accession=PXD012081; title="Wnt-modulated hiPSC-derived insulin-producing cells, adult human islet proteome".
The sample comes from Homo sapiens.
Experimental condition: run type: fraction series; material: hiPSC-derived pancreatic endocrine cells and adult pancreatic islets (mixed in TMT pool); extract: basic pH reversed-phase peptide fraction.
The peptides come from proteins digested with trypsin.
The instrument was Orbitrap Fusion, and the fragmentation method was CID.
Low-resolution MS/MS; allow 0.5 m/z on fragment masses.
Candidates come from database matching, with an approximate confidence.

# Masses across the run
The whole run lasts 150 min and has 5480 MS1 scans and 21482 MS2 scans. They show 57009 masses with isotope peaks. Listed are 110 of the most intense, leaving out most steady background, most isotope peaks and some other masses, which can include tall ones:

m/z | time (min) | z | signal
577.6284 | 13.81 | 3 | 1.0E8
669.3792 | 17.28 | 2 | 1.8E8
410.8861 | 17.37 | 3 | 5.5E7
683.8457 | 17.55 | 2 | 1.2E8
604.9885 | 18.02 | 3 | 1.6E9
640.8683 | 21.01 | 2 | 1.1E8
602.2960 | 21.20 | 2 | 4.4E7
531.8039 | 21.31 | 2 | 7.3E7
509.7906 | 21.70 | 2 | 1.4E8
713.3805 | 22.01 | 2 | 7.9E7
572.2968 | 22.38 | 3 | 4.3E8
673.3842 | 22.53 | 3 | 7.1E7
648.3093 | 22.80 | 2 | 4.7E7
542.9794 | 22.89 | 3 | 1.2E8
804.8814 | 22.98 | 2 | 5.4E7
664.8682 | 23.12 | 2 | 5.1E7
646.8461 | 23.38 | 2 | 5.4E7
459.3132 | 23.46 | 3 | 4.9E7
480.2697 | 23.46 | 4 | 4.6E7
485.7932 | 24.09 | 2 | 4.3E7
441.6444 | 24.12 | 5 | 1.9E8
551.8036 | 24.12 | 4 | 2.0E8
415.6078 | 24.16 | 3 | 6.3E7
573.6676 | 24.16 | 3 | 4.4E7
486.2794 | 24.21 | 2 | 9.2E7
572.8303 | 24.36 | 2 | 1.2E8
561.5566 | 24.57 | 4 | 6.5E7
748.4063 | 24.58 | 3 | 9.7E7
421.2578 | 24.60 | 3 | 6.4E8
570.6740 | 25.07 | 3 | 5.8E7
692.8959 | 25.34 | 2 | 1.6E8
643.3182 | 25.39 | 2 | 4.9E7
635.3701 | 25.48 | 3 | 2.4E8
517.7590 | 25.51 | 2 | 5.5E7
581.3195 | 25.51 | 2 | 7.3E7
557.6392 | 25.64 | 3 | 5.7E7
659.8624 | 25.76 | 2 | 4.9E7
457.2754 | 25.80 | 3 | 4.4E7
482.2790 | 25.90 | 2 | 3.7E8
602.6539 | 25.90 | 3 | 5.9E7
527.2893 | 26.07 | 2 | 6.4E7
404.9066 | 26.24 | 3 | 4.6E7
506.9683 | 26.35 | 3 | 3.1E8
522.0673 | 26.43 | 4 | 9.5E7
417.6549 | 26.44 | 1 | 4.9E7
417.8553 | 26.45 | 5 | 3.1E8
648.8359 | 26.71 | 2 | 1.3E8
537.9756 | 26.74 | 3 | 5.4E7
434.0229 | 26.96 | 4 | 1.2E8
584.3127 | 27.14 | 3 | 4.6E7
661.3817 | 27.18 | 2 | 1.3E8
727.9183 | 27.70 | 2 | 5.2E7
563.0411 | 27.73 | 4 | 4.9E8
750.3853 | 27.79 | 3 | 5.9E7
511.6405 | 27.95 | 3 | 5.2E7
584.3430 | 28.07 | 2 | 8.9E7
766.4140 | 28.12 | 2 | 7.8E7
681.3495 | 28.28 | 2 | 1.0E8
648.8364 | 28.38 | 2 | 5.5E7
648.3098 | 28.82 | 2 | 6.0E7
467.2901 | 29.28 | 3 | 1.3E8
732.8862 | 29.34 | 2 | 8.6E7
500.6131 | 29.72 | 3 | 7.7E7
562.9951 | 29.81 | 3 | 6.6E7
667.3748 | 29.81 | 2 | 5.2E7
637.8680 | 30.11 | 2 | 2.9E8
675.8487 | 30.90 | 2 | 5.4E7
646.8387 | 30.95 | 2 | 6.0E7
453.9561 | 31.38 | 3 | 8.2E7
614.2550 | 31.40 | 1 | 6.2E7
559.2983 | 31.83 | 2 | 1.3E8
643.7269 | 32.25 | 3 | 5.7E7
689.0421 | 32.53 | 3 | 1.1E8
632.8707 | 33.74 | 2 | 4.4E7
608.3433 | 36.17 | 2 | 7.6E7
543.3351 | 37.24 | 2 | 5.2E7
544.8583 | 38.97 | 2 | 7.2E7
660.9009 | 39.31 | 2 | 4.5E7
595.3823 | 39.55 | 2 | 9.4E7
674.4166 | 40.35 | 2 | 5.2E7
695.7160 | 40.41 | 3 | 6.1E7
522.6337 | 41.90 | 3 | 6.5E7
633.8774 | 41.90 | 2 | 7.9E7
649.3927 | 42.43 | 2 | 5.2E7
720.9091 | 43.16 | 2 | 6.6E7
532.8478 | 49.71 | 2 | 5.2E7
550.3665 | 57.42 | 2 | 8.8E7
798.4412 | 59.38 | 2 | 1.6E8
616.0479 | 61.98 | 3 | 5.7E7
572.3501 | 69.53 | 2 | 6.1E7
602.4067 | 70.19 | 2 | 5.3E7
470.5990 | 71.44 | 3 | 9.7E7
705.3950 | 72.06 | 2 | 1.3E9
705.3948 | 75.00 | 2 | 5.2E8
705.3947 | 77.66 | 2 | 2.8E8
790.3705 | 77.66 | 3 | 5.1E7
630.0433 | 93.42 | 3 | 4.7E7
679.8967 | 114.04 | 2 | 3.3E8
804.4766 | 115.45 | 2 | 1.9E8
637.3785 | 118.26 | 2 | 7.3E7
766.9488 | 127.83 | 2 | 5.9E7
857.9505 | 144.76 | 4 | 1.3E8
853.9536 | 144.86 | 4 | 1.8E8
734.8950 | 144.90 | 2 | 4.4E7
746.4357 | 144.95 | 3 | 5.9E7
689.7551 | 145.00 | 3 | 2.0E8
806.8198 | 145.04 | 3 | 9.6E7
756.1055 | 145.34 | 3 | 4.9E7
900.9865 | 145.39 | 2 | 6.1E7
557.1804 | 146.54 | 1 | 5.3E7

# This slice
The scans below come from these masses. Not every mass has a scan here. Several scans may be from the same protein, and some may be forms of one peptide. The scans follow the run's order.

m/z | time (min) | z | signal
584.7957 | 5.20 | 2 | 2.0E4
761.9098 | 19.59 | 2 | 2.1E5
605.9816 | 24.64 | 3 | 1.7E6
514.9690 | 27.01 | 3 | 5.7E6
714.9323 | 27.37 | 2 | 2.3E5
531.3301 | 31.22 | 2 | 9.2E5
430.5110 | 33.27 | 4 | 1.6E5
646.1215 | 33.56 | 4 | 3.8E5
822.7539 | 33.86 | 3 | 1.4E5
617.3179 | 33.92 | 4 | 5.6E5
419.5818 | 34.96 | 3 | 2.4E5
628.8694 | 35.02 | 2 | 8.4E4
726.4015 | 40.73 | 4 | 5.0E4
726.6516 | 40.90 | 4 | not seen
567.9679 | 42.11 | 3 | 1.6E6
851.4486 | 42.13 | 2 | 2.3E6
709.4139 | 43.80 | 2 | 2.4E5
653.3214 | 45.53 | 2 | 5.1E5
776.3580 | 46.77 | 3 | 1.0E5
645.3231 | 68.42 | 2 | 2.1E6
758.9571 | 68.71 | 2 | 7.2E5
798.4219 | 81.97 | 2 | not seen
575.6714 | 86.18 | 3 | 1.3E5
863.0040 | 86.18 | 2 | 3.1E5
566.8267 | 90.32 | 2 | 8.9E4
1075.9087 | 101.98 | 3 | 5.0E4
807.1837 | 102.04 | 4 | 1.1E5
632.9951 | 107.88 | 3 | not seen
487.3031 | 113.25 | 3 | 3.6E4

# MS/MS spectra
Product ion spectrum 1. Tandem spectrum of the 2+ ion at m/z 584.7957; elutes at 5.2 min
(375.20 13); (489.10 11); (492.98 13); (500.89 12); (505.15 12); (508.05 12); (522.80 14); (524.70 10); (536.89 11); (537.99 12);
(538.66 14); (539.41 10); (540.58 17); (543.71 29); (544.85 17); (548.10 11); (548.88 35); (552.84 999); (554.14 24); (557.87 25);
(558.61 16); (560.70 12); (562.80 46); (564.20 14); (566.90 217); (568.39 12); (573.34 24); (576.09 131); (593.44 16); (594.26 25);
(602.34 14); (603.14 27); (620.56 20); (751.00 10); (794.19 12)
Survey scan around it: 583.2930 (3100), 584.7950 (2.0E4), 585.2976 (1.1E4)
Peaks accounted for: no assignments
Proposed peptide: not identified

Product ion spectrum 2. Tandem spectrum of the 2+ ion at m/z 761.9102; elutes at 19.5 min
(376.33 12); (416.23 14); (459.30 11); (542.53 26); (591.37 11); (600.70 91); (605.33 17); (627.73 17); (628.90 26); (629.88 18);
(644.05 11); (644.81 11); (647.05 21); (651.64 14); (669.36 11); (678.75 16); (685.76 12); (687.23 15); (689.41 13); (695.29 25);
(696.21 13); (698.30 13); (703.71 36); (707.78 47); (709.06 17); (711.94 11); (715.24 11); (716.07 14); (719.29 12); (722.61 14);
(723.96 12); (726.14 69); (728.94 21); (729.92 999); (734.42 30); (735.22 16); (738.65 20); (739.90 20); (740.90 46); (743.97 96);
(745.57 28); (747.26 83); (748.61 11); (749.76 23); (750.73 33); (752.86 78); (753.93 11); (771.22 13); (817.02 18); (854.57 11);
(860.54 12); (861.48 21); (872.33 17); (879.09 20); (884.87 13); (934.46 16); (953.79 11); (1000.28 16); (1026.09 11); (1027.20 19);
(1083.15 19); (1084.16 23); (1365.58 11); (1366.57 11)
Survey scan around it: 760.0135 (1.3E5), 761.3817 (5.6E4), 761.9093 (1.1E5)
Peaks accounted for: 752.86 prec-H2O²⁺
Proposed peptide: (tmt)-AGC(cam)SPAVQM(ox)K(tmt), strong
Source protein: E3 SUMO-protein ligase PIAS1 (PIAS1, O75925)

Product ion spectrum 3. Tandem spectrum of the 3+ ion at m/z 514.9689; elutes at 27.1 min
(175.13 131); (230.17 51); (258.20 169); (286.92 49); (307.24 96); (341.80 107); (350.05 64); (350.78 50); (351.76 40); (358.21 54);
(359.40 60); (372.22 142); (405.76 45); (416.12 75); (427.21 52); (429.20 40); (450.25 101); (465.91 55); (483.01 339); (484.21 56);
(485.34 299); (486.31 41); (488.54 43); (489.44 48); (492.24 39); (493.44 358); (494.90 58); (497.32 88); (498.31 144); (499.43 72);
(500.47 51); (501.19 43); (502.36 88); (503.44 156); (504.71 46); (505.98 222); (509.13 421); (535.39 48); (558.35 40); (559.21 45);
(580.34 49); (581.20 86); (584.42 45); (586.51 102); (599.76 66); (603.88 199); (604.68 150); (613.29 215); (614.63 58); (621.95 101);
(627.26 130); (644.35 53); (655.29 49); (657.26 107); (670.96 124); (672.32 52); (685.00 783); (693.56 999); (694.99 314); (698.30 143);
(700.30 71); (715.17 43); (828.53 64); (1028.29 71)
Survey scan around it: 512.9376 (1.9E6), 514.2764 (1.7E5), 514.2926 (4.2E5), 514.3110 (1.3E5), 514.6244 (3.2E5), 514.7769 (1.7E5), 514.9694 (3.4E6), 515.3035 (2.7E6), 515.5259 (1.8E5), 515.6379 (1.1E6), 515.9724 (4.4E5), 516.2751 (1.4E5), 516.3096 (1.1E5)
Peaks accounted for: 175.13 y(1), 258.20 y(4)²⁺, 307.24 b(4)²⁺, 358.21 y(6)²⁺, 372.22 b(2), 450.25 b(7)²⁺, 465.91 y(8)²⁺, 485.34 b(3), 486.31 b(3) 13C, 497.32 y(4)-H2O, 498.31 y(4)-NH3, 505.98 b(8)-H2O²⁺, 509.13 prec-H2O³⁺, 586.51 y(10)²⁺, 613.29 b(4), 621.95 y(11)²⁺, 627.26 y(5)-NH3, 644.35 y(5), 685.00 b(11)²⁺, 698.30 y(6)-NH3, 700.30 b(5), 828.53 b(6)
Proposed peptide: (tmt)-AALQSQAEALRR, very strong
Source protein: Immunity-related GTPase family Q protein (IRGQ, Q8WZA9)

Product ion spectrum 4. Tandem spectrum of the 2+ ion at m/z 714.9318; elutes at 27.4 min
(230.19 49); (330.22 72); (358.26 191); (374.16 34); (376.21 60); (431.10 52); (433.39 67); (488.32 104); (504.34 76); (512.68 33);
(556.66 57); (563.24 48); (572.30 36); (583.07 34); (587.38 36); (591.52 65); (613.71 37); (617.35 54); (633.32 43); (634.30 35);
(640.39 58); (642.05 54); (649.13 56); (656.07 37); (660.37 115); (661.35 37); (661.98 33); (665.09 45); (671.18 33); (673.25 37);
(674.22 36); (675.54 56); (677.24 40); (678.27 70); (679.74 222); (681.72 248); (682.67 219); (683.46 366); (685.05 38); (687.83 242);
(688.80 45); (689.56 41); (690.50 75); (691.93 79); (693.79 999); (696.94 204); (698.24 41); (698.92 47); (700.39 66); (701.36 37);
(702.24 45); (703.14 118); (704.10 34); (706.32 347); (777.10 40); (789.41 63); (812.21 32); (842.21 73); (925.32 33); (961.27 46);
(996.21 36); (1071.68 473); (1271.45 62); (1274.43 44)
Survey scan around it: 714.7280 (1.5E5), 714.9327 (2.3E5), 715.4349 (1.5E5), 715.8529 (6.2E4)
Peaks accounted for: 330.22 a(1), 358.26 b(1), 376.21 y(1), 433.39 y(2), 504.34 y(3), 617.35 y(4), 640.39 b(4), 706.32 prec-H2O²⁺, 1071.68 y(9)
Proposed peptide: (tmt)-QPGQTALAGK(tmt), very strong
Source protein: Isoform 3 of Microtubule-associated protein 4 (MAP4, P27816-3)

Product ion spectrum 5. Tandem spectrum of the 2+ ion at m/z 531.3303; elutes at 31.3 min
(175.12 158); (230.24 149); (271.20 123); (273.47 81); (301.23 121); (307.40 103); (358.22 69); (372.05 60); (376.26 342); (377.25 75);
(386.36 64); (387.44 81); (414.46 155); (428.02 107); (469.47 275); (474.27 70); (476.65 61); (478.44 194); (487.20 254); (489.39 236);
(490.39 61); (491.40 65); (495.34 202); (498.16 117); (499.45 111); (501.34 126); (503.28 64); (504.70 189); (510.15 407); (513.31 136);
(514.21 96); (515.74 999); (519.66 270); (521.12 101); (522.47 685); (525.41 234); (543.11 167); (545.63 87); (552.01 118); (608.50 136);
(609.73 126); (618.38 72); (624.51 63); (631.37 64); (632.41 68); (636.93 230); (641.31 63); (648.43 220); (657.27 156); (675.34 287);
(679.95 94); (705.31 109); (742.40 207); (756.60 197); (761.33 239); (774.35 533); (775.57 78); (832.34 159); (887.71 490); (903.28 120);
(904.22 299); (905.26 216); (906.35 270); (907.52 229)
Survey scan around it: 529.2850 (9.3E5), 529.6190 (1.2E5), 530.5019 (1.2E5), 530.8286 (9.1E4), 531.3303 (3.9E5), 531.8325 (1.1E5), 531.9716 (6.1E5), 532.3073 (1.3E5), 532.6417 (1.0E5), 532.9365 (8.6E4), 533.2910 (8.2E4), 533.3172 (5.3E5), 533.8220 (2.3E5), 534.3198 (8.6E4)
Peaks accounted for: 175.12 y(1), 271.20 y(2)-NH3, 301.23 b(1), 386.36 a(2), 474.27 y(4), 501.34 b(3), 522.47 prec-H2O²⁺, 631.37 y(6)-NH3, 648.43 y(6), 657.27 b(5)-H2O, 675.34 b(5), 761.33 y(7), 774.35 b(6), 887.71 b(7)
Proposed peptide: (tmt)-ALSSSVIR, very strong
Source protein: Neuroguidin (NGDN, Q8NEJ9)

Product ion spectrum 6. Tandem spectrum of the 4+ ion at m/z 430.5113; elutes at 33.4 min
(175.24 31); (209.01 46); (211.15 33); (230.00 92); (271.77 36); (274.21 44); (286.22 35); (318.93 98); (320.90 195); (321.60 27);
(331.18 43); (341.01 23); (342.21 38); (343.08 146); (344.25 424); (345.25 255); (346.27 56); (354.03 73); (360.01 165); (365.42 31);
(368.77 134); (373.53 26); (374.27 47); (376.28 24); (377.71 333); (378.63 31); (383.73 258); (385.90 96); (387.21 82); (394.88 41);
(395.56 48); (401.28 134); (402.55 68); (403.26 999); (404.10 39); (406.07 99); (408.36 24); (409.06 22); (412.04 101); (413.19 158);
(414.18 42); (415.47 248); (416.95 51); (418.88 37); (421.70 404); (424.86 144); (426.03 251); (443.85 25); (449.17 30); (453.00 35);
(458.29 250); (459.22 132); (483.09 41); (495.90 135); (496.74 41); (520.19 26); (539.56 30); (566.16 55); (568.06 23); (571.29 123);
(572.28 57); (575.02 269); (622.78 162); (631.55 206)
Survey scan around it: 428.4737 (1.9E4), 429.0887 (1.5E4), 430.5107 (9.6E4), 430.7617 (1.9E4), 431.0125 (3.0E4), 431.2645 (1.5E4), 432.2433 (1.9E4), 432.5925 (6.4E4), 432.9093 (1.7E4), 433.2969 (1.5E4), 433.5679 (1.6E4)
Peaks accounted for: 175.24 y(1), 274.21 y(2), 360.01 b(8)³⁺, 383.73 b(9)³⁺, 421.70 b(10)³⁺, 458.29 y(4), 495.90 b(7)²⁺, 571.29 y(5), 572.28 y(5) 13C, 575.02 b(9)²⁺, 631.55 b(10)²⁺
Proposed peptide: (tmt)-AEAVRPHSALLAVR, very strong
Source protein: Metal transporter CNNM3 (CNNM3, Q8NE01)

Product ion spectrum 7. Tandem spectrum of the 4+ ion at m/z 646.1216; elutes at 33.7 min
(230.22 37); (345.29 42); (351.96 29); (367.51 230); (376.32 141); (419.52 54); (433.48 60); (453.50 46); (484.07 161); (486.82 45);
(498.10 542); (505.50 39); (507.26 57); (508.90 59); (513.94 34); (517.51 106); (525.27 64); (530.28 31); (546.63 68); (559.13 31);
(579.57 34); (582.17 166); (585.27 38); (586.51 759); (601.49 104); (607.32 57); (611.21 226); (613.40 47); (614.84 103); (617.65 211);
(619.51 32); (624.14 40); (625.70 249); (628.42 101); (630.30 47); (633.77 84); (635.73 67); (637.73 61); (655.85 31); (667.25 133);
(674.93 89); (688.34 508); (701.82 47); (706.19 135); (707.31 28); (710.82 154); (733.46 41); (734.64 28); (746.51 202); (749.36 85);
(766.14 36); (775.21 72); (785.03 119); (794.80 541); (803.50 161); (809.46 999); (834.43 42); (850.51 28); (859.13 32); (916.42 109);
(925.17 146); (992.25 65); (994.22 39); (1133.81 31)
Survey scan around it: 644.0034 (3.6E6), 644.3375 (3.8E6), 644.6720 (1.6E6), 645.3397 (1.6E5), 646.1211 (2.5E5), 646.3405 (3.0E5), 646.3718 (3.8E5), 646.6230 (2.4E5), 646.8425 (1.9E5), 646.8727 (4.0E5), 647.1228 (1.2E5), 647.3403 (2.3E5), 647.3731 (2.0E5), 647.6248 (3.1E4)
Peaks accounted for: 345.29 b(1), 367.51 y(2)²⁺, 376.32 y(1), 498.10 b(4)²⁺ or y(10)³⁺, 517.51 y(5)²⁺, 582.17 b(6)²⁺ or y(6)²⁺, 617.65 b(7)²⁺, 625.70 y(7)²⁺, 667.25 b(8)²⁺, 674.93 y(8)²⁺, 710.82 y(9)²⁺ or b(9)²⁺, 733.46 y(2), 775.21 b(10)²⁺, 794.80 y(11)²⁺, 916.42 b(13)-NH3²⁺ or b(13)-H2O²⁺, 925.17 b(13)²⁺
Proposed peptide: (tmt)-DK(tmt)YEPAAVSEQGDK(tmt)K(tmt), very strong
Source protein: Sodium/potassium-transporting ATPase subunit alpha-1 (ATP1A1, P05023)

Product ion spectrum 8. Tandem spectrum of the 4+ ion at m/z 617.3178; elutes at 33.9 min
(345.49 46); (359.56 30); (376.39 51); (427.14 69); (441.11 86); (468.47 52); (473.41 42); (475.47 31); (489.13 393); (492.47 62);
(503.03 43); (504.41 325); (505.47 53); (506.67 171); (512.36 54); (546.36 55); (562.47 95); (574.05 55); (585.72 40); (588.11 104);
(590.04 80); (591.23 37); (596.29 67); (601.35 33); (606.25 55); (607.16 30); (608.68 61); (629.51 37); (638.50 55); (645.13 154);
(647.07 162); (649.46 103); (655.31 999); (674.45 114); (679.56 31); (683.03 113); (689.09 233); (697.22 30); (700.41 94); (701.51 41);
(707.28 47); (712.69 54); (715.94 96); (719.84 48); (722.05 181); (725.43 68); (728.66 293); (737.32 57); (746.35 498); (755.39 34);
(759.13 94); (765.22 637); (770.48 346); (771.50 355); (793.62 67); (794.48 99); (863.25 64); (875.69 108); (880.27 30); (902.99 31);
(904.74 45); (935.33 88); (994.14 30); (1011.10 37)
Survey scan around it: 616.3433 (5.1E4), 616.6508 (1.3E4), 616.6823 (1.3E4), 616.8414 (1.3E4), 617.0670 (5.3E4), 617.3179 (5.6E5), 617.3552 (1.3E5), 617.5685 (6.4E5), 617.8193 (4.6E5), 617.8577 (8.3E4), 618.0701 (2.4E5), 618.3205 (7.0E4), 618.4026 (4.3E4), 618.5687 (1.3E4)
Peaks accounted for: 441.11 b(5)²⁺, 489.13 y(6)²⁺, 504.41 y(4), 505.47 y(4) 13C, 506.67 b(6)²⁺, 588.11 b(7)²⁺, 590.04 y(8)²⁺, 645.13 b(8)²⁺, 647.07 y(9)²⁺, 655.31 b(12)³⁺, 700.41 b(4)-NH3, 701.51 b(4)-NH3 13C, 722.05 b(14)³⁺, 728.66 y(10)²⁺, 746.35 b(10)²⁺, 765.22 b(15)³⁺, 875.69 y(12)²⁺
Proposed peptide: (tmt)-RPYAYMYNSDK(tmt)DTVER, very strong
Source protein: Kinesin-like protein KIF1A (KIF1A, Q12756)

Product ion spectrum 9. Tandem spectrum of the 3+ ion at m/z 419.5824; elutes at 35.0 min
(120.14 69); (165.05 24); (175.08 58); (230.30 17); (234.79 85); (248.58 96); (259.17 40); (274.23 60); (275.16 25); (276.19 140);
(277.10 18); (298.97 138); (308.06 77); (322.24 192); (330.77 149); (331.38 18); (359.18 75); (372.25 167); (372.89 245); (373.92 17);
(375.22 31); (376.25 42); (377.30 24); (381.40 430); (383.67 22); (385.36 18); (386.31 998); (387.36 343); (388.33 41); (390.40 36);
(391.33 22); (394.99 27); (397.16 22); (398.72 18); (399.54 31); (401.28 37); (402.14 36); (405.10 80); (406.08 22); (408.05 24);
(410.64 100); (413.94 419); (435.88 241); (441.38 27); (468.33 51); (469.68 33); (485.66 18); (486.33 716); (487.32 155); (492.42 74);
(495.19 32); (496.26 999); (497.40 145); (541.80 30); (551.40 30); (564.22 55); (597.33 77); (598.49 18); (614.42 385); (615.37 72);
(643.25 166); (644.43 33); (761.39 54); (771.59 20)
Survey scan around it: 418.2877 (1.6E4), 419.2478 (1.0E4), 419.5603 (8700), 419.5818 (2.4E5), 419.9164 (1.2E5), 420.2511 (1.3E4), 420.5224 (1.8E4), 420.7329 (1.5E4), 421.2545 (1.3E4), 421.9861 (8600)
Peaks accounted for: 120.14 immonium F, 175.08 y(1), 248.58 b(2)²⁺, 274.23 y(2), 322.24 b(3)²⁺, 359.18 b(1), 372.89 y(6)-NH3²⁺, 381.40 y(6)²⁺, 386.31 b(4)²⁺, 413.94 prec-H2O³⁺, 435.88 b(5)²⁺, 486.33 y(4), 487.32 y(4) 13C, 492.42 b(6)²⁺, 496.26 b(2), 497.40 b(2) 13C, 541.80 b(7)²⁺, 597.33 y(5)-NH3, 598.49 y(5)-NH3 13C, 614.42 y(5), 643.25 b(3), 644.43 b(3) 13C, 761.39 y(6)
Proposed peptide: (tmt)-EHFQVLVR, very strong
Source protein: FRAS1-related extracellular matrix protein 2 (FREM2, Q5SZK8)

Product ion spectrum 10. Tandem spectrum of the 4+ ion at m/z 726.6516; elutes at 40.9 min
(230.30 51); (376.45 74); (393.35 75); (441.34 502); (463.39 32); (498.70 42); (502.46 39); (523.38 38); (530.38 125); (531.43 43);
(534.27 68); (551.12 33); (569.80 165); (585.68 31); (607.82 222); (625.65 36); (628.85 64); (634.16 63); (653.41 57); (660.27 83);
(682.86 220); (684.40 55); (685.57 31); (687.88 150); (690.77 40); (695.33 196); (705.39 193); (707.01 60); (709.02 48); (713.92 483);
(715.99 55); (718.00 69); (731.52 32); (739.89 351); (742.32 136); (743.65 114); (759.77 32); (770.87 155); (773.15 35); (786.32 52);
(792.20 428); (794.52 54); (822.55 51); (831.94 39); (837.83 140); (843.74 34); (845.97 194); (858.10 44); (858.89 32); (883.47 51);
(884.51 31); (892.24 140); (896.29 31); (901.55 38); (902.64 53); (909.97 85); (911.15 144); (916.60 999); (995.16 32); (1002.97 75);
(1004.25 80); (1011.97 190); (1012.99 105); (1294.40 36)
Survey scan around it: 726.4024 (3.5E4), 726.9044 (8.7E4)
Peaks accounted for: 376.45 y(1), 393.35 b(1), 523.38 y(2), 530.38 b(2), 531.43 b(2) 13C, 569.80 y(6)²⁺, 607.82 b(6)²⁺, 682.86 y(8)²⁺, 739.89 y(9)²⁺, 742.32 b(4), 770.87 b(9)²⁺, 792.20 y(15)³⁺, 883.47 b(11)²⁺, 902.64 y(12)²⁺, 909.97 b(12)-H2O²⁺, 1011.97 b(14)²⁺
Proposed peptide: (tmt)-YHPDK(tmt)NPDNPEAADK(tmt)FK(tmt) via the M+1 peak, very weak or (tmt)-YHPDK(tmt)N(deam)PDNPEAADK(tmt)FK(tmt), very weak or (tmt)-YHPDK(tmt)NPDN(deam)PEAADK(tmt)FK(tmt), very weak
Source protein: DnaJ homolog subfamily C member 5 (DNAJC5, Q9H3Z4), if the peptide is right

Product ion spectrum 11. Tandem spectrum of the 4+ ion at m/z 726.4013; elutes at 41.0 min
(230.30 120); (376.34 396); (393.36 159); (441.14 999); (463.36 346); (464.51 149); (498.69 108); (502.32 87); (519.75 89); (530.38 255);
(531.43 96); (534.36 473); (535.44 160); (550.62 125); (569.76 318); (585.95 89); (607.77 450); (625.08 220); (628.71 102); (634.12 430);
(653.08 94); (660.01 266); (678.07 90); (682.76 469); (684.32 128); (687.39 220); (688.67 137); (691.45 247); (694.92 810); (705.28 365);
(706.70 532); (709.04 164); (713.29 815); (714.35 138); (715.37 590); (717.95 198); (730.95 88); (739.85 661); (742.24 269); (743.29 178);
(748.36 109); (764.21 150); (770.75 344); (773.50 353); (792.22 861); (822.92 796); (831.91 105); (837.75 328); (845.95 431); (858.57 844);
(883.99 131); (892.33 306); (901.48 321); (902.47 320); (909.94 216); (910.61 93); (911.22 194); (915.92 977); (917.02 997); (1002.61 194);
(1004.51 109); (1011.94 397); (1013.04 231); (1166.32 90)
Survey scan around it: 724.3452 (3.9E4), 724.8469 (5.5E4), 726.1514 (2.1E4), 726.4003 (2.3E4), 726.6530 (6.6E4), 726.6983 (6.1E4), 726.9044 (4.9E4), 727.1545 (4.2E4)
Peaks accounted for: 376.34 y(1), 393.36 b(1), 502.32 a(2), 530.38 b(2), 531.43 b(2) 13C, 550.62 b(5)²⁺, 634.12 y(7)²⁺, 682.76 y(8)²⁺, 713.29 b(8)²⁺, 739.85 y(9)²⁺, 742.24 b(4), 770.75 b(9)²⁺, 837.75 y(16)³⁺, 845.95 y(11)²⁺, 909.94 b(12)-H2O²⁺, 1011.94 b(14)²⁺
Proposed peptide: (tmt)-YHPDK(tmt)NPDNPEAADK(tmt)FK(tmt), very strong
Source protein: DnaJ homolog subfamily C member 5 (DNAJC5, Q9H3Z4)

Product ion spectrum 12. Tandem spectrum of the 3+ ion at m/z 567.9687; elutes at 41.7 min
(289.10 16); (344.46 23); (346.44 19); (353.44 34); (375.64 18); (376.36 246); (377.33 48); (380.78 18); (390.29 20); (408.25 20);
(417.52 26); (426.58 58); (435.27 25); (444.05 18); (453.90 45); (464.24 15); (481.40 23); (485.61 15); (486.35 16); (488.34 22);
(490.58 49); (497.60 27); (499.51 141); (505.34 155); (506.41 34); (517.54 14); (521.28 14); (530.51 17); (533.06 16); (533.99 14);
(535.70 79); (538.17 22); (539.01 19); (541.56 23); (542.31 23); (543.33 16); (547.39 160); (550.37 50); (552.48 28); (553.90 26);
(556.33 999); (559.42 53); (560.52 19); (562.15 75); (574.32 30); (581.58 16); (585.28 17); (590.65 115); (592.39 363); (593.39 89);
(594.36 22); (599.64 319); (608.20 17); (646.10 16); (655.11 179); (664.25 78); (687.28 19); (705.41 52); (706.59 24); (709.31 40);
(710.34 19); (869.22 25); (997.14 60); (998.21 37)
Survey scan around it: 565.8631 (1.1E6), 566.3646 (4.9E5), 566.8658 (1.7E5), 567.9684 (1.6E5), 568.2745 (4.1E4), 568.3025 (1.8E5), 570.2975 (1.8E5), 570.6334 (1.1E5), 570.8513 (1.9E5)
Peaks accounted for: 376.36 y(1), 377.33 y(1) 13C, 435.27 b(6)²⁺, 499.51 b(7)²⁺, 505.34 y(2), 506.41 y(2) 13C, 574.32 y(3)-H2O, 592.39 y(3), 593.39 y(3) 13C, 599.64 b(9)²⁺, 655.11 b(10)-H2O²⁺, 705.41 y(4), 706.59 y(4) 13C, 709.31 b(5), 710.34 b(5) 13C
Proposed peptide: (tmt)-SFGSTC(cam)QLSEK(tmt), very strong
Source protein: DNA topoisomerase 2-alpha (TOP2A, P11388)

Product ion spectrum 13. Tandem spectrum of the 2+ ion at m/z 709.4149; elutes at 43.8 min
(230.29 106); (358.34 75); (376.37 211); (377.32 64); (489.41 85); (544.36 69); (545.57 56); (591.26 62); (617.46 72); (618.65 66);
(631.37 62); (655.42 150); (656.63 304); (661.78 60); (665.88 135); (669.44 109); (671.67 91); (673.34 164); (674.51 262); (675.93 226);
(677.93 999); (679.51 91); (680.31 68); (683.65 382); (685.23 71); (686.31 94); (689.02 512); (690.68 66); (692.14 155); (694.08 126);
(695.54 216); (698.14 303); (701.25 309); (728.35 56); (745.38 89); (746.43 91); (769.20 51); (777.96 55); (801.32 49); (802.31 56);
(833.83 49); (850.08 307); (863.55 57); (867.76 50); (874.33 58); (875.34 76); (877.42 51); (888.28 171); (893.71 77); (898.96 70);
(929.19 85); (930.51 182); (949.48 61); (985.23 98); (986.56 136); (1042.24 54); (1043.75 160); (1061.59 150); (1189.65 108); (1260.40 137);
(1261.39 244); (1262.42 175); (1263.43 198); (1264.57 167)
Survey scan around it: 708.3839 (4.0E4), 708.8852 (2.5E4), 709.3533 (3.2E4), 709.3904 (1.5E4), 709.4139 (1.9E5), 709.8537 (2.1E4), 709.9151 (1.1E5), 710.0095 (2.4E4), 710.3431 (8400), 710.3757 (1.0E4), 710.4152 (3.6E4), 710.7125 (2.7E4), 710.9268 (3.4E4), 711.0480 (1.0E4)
Peaks accounted for: 376.37 y(1), 377.32 y(1) 13C, 489.41 y(2), 544.36 b(3), 617.46 y(3), 655.42 b(4)-H2O, 673.34 b(4), 701.25 prec-NH3²⁺, 728.35 y(4)-NH3, 745.38 y(4), 801.32 b(5), 874.33 y(5)
Proposed peptide: (tmt)-GAWEQQIK(tmt), strong
Source protein: Nesprin-3 (SYNE3, Q6ZMZ3)

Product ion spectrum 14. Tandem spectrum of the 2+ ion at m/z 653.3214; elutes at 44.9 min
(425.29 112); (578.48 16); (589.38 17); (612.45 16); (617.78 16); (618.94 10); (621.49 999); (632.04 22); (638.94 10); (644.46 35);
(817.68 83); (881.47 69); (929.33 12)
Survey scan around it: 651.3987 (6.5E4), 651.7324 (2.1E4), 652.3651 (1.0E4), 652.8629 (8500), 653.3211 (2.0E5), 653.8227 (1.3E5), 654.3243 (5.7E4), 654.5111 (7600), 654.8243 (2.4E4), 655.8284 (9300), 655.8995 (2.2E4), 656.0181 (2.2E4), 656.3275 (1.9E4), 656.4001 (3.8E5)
Peaks accounted for: 425.29 y(3), 644.46 prec-H2O²⁺, 881.47 b(5)
Proposed peptide: (tmt)-M(ox)FEIDYSR, strong
Source protein: Beta-galactosidase (GLB1, P16278)

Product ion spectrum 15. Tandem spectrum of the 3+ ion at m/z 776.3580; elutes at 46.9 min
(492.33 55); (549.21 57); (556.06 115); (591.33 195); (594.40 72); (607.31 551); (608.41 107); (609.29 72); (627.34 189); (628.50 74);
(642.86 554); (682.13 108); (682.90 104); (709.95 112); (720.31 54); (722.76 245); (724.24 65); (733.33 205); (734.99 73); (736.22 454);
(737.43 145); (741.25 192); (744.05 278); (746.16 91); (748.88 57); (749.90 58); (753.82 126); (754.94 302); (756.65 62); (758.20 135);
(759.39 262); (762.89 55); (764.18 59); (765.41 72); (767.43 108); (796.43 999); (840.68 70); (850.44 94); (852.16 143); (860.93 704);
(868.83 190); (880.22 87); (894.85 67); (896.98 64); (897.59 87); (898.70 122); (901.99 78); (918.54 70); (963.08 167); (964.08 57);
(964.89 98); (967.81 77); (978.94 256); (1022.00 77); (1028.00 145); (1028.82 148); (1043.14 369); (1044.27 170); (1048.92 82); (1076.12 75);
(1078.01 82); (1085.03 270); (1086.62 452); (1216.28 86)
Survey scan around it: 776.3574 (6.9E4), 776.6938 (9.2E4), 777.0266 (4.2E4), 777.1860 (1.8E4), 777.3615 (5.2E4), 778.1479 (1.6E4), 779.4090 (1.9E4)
Peaks accounted for: 492.33 b(2), 591.33 y(5), 607.31 b(3), 608.41 b(3) 13C, 642.86 b(8)²⁺, 720.31 y(6), 724.24 b(9)²⁺, 736.22 b(4), 796.43 y(12)²⁺, 860.93 y(13)²⁺, 868.83 b(11)²⁺, 880.22 y(7), 897.59 b(12)²⁺, 918.54 y(14)²⁺, 967.81 y(15)²⁺, 978.94 b(13)²⁺, 1028.82 b(14)²⁺, 1043.14 y(8), 1044.27 y(8) 13C
Proposed peptide: (tmt)-YVDEYRNDYC(cam)EGYVPR, very strong
Source protein: Dual specificity protein kinase CLK4 (CLK4, Q9HAZ1)

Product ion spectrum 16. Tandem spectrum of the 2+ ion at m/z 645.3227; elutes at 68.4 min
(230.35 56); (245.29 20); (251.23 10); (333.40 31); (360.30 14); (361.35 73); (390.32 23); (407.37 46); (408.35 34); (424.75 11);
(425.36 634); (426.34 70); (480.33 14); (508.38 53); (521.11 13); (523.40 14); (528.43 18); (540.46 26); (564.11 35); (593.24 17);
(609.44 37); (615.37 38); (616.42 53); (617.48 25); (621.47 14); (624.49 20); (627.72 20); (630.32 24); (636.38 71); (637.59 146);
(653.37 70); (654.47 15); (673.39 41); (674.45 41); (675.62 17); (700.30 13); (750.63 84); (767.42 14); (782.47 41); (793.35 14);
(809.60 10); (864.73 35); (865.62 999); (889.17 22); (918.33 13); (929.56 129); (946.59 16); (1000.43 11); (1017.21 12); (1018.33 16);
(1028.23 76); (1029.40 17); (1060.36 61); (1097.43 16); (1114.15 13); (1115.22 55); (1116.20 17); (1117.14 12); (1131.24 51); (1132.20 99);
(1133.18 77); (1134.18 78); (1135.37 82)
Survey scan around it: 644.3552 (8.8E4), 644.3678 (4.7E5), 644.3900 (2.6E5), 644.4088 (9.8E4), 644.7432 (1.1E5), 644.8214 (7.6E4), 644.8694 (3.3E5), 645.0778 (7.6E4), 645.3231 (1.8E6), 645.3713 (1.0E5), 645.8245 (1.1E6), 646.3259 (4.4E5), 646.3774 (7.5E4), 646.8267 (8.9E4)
Peaks accounted for: 333.40 a(1), 361.35 b(1), 407.37 y(3)-H2O, 425.36 y(3), 426.34 y(3) 13C, 508.38 b(2), 540.46 y(4), 609.44 a(3), 637.59 b(3), 653.37 y(5), 654.47 y(5) 13C, 750.63 b(4), 782.47 y(6), 865.62 b(5), 929.56 y(7)
Proposed peptide: (tmt)-MFEIDYSR, very strong
Source protein: Beta-galactosidase (GLB1, P16278)

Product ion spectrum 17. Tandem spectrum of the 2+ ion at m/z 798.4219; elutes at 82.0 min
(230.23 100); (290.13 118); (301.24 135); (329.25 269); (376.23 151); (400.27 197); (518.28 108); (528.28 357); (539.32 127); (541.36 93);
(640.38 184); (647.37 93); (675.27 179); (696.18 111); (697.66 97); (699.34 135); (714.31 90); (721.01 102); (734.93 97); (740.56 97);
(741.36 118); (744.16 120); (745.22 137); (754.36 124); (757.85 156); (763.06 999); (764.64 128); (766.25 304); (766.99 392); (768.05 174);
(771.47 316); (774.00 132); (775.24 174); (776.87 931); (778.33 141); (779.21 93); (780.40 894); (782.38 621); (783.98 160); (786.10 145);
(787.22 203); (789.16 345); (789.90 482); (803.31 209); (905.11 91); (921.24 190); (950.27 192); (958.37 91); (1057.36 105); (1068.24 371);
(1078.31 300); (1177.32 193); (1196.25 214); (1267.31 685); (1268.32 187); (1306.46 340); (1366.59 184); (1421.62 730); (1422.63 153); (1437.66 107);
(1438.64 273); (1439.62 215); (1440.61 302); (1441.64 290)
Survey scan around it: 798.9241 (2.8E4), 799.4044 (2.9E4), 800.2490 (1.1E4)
Peaks accounted for: 290.13 y(2), 329.25 b(1), 400.27 b(2), 518.28 y(4), 528.28 b(3), 675.27 b(4), 775.24 y(6)-H2O or a(5), 786.10 b(5)-NH3, 789.16 prec-H2O²⁺, 803.31 b(5), 921.24 y(7), 950.27 b(6), 1068.24 y(8), 1078.31 b(7), 1177.32 b(8), 1196.25 y(9), 1267.31 y(10), 1268.32 y(10) 13C, 1306.46 b(9), 1421.62 b(10), 1422.63 b(10) 13C
Proposed peptide: (tmt)-VAQFQFQVEDR, very strong
Source protein: FRAS1-related extracellular matrix protein 2 (FREM2, Q5SZK8)

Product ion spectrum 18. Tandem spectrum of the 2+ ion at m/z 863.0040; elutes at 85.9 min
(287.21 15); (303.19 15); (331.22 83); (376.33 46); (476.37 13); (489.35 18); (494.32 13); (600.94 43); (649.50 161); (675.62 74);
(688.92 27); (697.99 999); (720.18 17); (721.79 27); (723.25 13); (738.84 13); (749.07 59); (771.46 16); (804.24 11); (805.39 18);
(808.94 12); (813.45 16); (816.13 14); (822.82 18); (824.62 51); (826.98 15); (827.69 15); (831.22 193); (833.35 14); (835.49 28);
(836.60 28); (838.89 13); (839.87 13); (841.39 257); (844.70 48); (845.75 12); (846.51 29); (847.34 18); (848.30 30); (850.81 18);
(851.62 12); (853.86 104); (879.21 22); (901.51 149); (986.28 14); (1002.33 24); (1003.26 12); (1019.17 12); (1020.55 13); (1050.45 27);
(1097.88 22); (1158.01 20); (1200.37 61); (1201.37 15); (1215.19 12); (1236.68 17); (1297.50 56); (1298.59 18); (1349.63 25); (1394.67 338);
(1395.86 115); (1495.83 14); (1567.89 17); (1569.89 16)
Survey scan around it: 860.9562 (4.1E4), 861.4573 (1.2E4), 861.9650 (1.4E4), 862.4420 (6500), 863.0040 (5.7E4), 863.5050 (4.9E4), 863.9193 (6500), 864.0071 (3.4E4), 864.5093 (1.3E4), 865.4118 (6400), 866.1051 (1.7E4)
Peaks accounted for: 331.22 b(1), 376.33 y(1), 600.94 y(8)²⁺, 649.50 y(9)²⁺, 675.62 y(3), 688.92 y(10)-H2O²⁺, 697.99 y(10)²⁺, 824.62 b(6), 853.86 prec-H2O²⁺, 901.51 y(5), 1002.33 y(6), 1003.26 y(6) 13C, 1050.45 b(8), 1297.50 y(9), 1298.59 y(9) 13C, 1349.63 b(10), 1394.67 y(10), 1395.86 y(10) 13C
Proposed peptide: (tmt)-TPPPTTPEWIK(tmt), very strong
Source protein: Sodium/potassium-transporting ATPase subunit alpha-1 (ATP1A1, P05023)

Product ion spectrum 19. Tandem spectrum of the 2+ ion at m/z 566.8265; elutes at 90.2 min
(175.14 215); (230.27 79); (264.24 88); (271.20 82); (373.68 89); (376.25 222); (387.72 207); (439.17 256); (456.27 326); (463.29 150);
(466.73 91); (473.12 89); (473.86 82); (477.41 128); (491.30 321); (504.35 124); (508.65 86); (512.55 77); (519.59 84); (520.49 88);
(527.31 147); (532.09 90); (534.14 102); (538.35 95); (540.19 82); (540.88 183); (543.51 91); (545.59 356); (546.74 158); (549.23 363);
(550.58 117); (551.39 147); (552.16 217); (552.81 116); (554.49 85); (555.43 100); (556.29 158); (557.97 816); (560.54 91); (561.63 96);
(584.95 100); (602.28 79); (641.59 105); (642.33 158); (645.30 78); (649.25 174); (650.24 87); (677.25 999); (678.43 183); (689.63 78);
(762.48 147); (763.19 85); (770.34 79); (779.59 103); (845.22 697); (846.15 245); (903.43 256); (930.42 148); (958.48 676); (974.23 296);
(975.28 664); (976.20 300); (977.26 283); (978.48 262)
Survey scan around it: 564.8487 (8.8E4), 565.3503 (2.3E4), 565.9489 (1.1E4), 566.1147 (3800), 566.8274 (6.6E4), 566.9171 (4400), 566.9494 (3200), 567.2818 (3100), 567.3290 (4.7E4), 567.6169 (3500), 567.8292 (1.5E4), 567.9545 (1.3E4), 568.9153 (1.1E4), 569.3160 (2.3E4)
Peaks accounted for: 175.14 y(1), 271.20 y(2)-NH3, 456.27 y(4), 463.29 a(3), 473.12 b(3)-H2O, 491.30 b(3), 557.97 prec-H2O²⁺, 642.33 y(5), 677.25 b(4), 678.43 b(4) 13C, 845.22 b(6), 846.15 b(6) 13C, 958.48 b(7)
Proposed peptide: (tmt)-GGFWPALR, very strong
Source protein: Peroxisomal membrane protein 2 (PXMP2, Q9NR77)

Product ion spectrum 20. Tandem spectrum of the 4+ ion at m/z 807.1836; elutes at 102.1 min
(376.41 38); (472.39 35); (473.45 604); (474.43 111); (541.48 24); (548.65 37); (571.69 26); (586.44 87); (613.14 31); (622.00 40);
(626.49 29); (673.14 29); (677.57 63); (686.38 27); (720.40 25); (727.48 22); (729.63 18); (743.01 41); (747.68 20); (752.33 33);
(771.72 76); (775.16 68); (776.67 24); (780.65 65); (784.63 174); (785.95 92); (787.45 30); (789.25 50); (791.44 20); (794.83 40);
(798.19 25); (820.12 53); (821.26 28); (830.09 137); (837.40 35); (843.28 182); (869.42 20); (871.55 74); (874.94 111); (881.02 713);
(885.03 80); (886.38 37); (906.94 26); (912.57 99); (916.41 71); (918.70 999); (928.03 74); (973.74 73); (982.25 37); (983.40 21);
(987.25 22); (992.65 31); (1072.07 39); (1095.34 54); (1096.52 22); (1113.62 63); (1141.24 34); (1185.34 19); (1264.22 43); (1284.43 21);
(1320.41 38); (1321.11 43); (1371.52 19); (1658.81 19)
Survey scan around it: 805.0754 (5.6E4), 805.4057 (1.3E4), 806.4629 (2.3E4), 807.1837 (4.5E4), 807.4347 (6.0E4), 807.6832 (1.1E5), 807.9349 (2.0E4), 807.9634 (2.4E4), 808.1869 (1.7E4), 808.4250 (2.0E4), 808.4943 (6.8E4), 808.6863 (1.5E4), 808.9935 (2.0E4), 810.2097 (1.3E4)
Peaks accounted for: 376.41 y(1), 473.45 y(2), 586.44 y(3), 784.63 y(10)²⁺, 787.45 b(5), 820.12 y(11)²⁺, 830.09 b(14)²⁺, 871.55 y(6), 912.57 y(22)-H2O³⁺ or y(22)-NH3³⁺, 916.41 b(6), 928.03 y(13)²⁺, 992.65 y(14)²⁺, 1264.22 b(20)²⁺, 1658.81 b(14)
Proposed peptide: (tmt)-DEAQNEGPATESEAPLK(tmt)EDGLLPK(tmt), very strong
Source protein: Cell cycle and apoptosis regulator protein 2 (CCAR2, Q8N163)

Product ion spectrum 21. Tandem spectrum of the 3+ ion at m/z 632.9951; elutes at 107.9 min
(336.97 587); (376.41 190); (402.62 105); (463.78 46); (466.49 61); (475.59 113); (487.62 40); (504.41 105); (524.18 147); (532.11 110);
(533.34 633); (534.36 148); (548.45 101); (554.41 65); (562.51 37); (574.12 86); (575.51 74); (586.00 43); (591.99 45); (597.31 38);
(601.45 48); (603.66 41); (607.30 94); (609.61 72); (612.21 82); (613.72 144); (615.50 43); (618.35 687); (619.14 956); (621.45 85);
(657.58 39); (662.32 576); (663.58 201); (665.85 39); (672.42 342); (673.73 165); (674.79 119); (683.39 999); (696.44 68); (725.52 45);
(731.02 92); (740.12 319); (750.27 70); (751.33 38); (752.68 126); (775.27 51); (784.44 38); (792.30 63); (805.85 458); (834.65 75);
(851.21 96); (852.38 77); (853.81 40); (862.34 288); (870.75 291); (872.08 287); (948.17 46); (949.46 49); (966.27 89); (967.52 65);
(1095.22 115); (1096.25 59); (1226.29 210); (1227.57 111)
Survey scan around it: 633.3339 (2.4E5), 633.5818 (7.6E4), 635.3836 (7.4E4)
Peaks accounted for: 524.18 b(7)²⁺, 532.11 y(4), 533.34 b(3), 534.36 b(3) 13C, 574.12 b(8)²⁺, 618.35 y(10)²⁺, 619.14 y(5), 662.32 b(4), 731.02 b(11)-H2O²⁺, 740.12 b(11)²⁺ or y(12)²⁺, 750.27 y(6), 751.33 y(6) 13C, 775.27 b(5), 805.85 b(12)²⁺, 851.21 y(7), 862.34 b(13)²⁺, 966.27 y(8)
Proposed peptide: (tmt)-TSDELRDTMSLMIR, very strong
Source protein: General transcription factor 3C polypeptide 5 (GTF3C5, Q9Y5Q8)

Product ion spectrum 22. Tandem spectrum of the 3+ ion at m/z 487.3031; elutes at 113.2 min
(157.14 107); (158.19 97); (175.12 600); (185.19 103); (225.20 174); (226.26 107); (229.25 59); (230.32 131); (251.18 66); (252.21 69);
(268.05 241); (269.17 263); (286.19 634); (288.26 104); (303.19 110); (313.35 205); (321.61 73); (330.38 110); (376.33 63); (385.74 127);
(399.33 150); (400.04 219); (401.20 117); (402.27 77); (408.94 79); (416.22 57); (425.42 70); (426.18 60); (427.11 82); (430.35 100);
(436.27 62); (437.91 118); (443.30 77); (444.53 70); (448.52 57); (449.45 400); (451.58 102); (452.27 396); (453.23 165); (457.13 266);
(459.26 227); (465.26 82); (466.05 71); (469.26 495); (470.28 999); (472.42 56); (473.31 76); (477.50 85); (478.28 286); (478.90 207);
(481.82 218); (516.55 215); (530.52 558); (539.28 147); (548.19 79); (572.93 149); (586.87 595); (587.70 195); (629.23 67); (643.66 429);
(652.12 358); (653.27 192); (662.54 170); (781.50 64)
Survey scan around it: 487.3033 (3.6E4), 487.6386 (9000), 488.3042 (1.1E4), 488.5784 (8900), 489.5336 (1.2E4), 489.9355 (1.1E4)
Peaks accounted for: 157.14 y(1)-H2O, 175.12 y(1), 288.26 y(2), 400.04 b(5)²⁺, 457.13 b(6)²⁺, 530.52 b(7)²⁺, 539.28 b(3)-NH3, 548.19 y(4), 586.87 b(8)²⁺, 643.66 b(9)²⁺, 662.54 y(5), 781.50 b(5)-NH3
Proposed peptide: (tmt)-RIGLENFLLR, very strong
Source protein: Sorting nexin-4 (SNX4, O95219)

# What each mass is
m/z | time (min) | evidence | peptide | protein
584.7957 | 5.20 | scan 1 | no label | -
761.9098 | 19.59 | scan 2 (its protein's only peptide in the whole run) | (tmt)-AGC(cam)SPAVQM(ox)K(tmt) | PIAS1 (rests on one peptide)
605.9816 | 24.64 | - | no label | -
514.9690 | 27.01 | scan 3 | (tmt)-AALQSQAEALRR | IRGQ
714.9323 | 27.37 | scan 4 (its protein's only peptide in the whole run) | (tmt)-QPGQTALAGK(tmt) | MAP4 (rests on one peptide)
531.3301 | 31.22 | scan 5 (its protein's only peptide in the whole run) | (tmt)-ALSSSVIR | NGDN (rests on one peptide)
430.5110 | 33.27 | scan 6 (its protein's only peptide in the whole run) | (tmt)-AEAVRPHSALLAVR | CNNM3 (rests on one peptide)
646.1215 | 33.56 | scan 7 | (tmt)-DK(tmt)YEPAAVSEQGDK(tmt)K(tmt) | ATP1A1
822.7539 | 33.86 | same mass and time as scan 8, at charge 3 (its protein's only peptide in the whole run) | (tmt)-RPYAYMYNSDK(tmt)DTVER | KIF1A (rests on one peptide)
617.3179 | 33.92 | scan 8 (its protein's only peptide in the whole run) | (tmt)-RPYAYMYNSDK(tmt)DTVER | KIF1A (rests on one peptide)
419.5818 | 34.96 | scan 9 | (tmt)-EHFQVLVR | FREM2
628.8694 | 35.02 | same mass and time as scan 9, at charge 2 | (tmt)-EHFQVLVR | FREM2
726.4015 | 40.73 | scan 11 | (tmt)-YHPDK(tmt)NPDNPEAADK(tmt)FK(tmt) | DNAJC5
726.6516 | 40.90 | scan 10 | (tmt)-YHPDK(tmt)NPDNPEAADK(tmt)FK(tmt) via the M+1 peak (only a guess) | DNAJC5, if the peptide is right
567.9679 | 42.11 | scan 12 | (tmt)-SFGSTC(cam)QLSEK(tmt) | TOP2A
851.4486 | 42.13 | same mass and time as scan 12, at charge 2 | (tmt)-SFGSTC(cam)QLSEK(tmt) | TOP2A
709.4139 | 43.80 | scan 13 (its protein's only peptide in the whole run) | (tmt)-GAWEQQIK(tmt) | SYNE3 (rests on one peptide)
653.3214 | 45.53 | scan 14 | (tmt)-M(ox)FEIDYSR | GLB1
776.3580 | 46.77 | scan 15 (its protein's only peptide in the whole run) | (tmt)-YVDEYRNDYC(cam)EGYVPR | CLK4 (rests on one peptide)
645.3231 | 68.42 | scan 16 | (tmt)-MFEIDYSR | GLB1
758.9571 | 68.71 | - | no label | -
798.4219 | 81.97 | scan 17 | (tmt)-VAQFQFQVEDR | FREM2
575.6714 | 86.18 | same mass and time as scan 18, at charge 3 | (tmt)-TPPPTTPEWIK(tmt) | ATP1A1
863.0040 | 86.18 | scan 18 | (tmt)-TPPPTTPEWIK(tmt) | ATP1A1
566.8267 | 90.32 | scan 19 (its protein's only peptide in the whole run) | (tmt)-GGFWPALR | PXMP2 (rests on one peptide)
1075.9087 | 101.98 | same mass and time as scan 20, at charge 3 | (tmt)-DEAQNEGPATESEAPLK(tmt)EDGLLPK(tmt) | CCAR2
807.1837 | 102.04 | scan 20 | (tmt)-DEAQNEGPATESEAPLK(tmt)EDGLLPK(tmt) | CCAR2
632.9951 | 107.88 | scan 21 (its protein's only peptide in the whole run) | (tmt)-TSDELRDTMSLMIR | GTF3C5 (rests on one peptide)
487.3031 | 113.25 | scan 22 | (tmt)-RIGLENFLLR | SNX4

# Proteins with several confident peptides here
- Scans 7 and 18: 2 peptides of Sodium/potassium-transporting ATPase subunit alpha-1 (ATP1A1, P05023). These scans cover residues 8-22 and 81-91 of its 1023 residues.
- Scans 9 and 17: 2 peptides of FRAS1-related extracellular matrix protein 2 (FREM2, Q5SZK8). These scans cover residues 301-308 and 799-809 of its 3169 residues.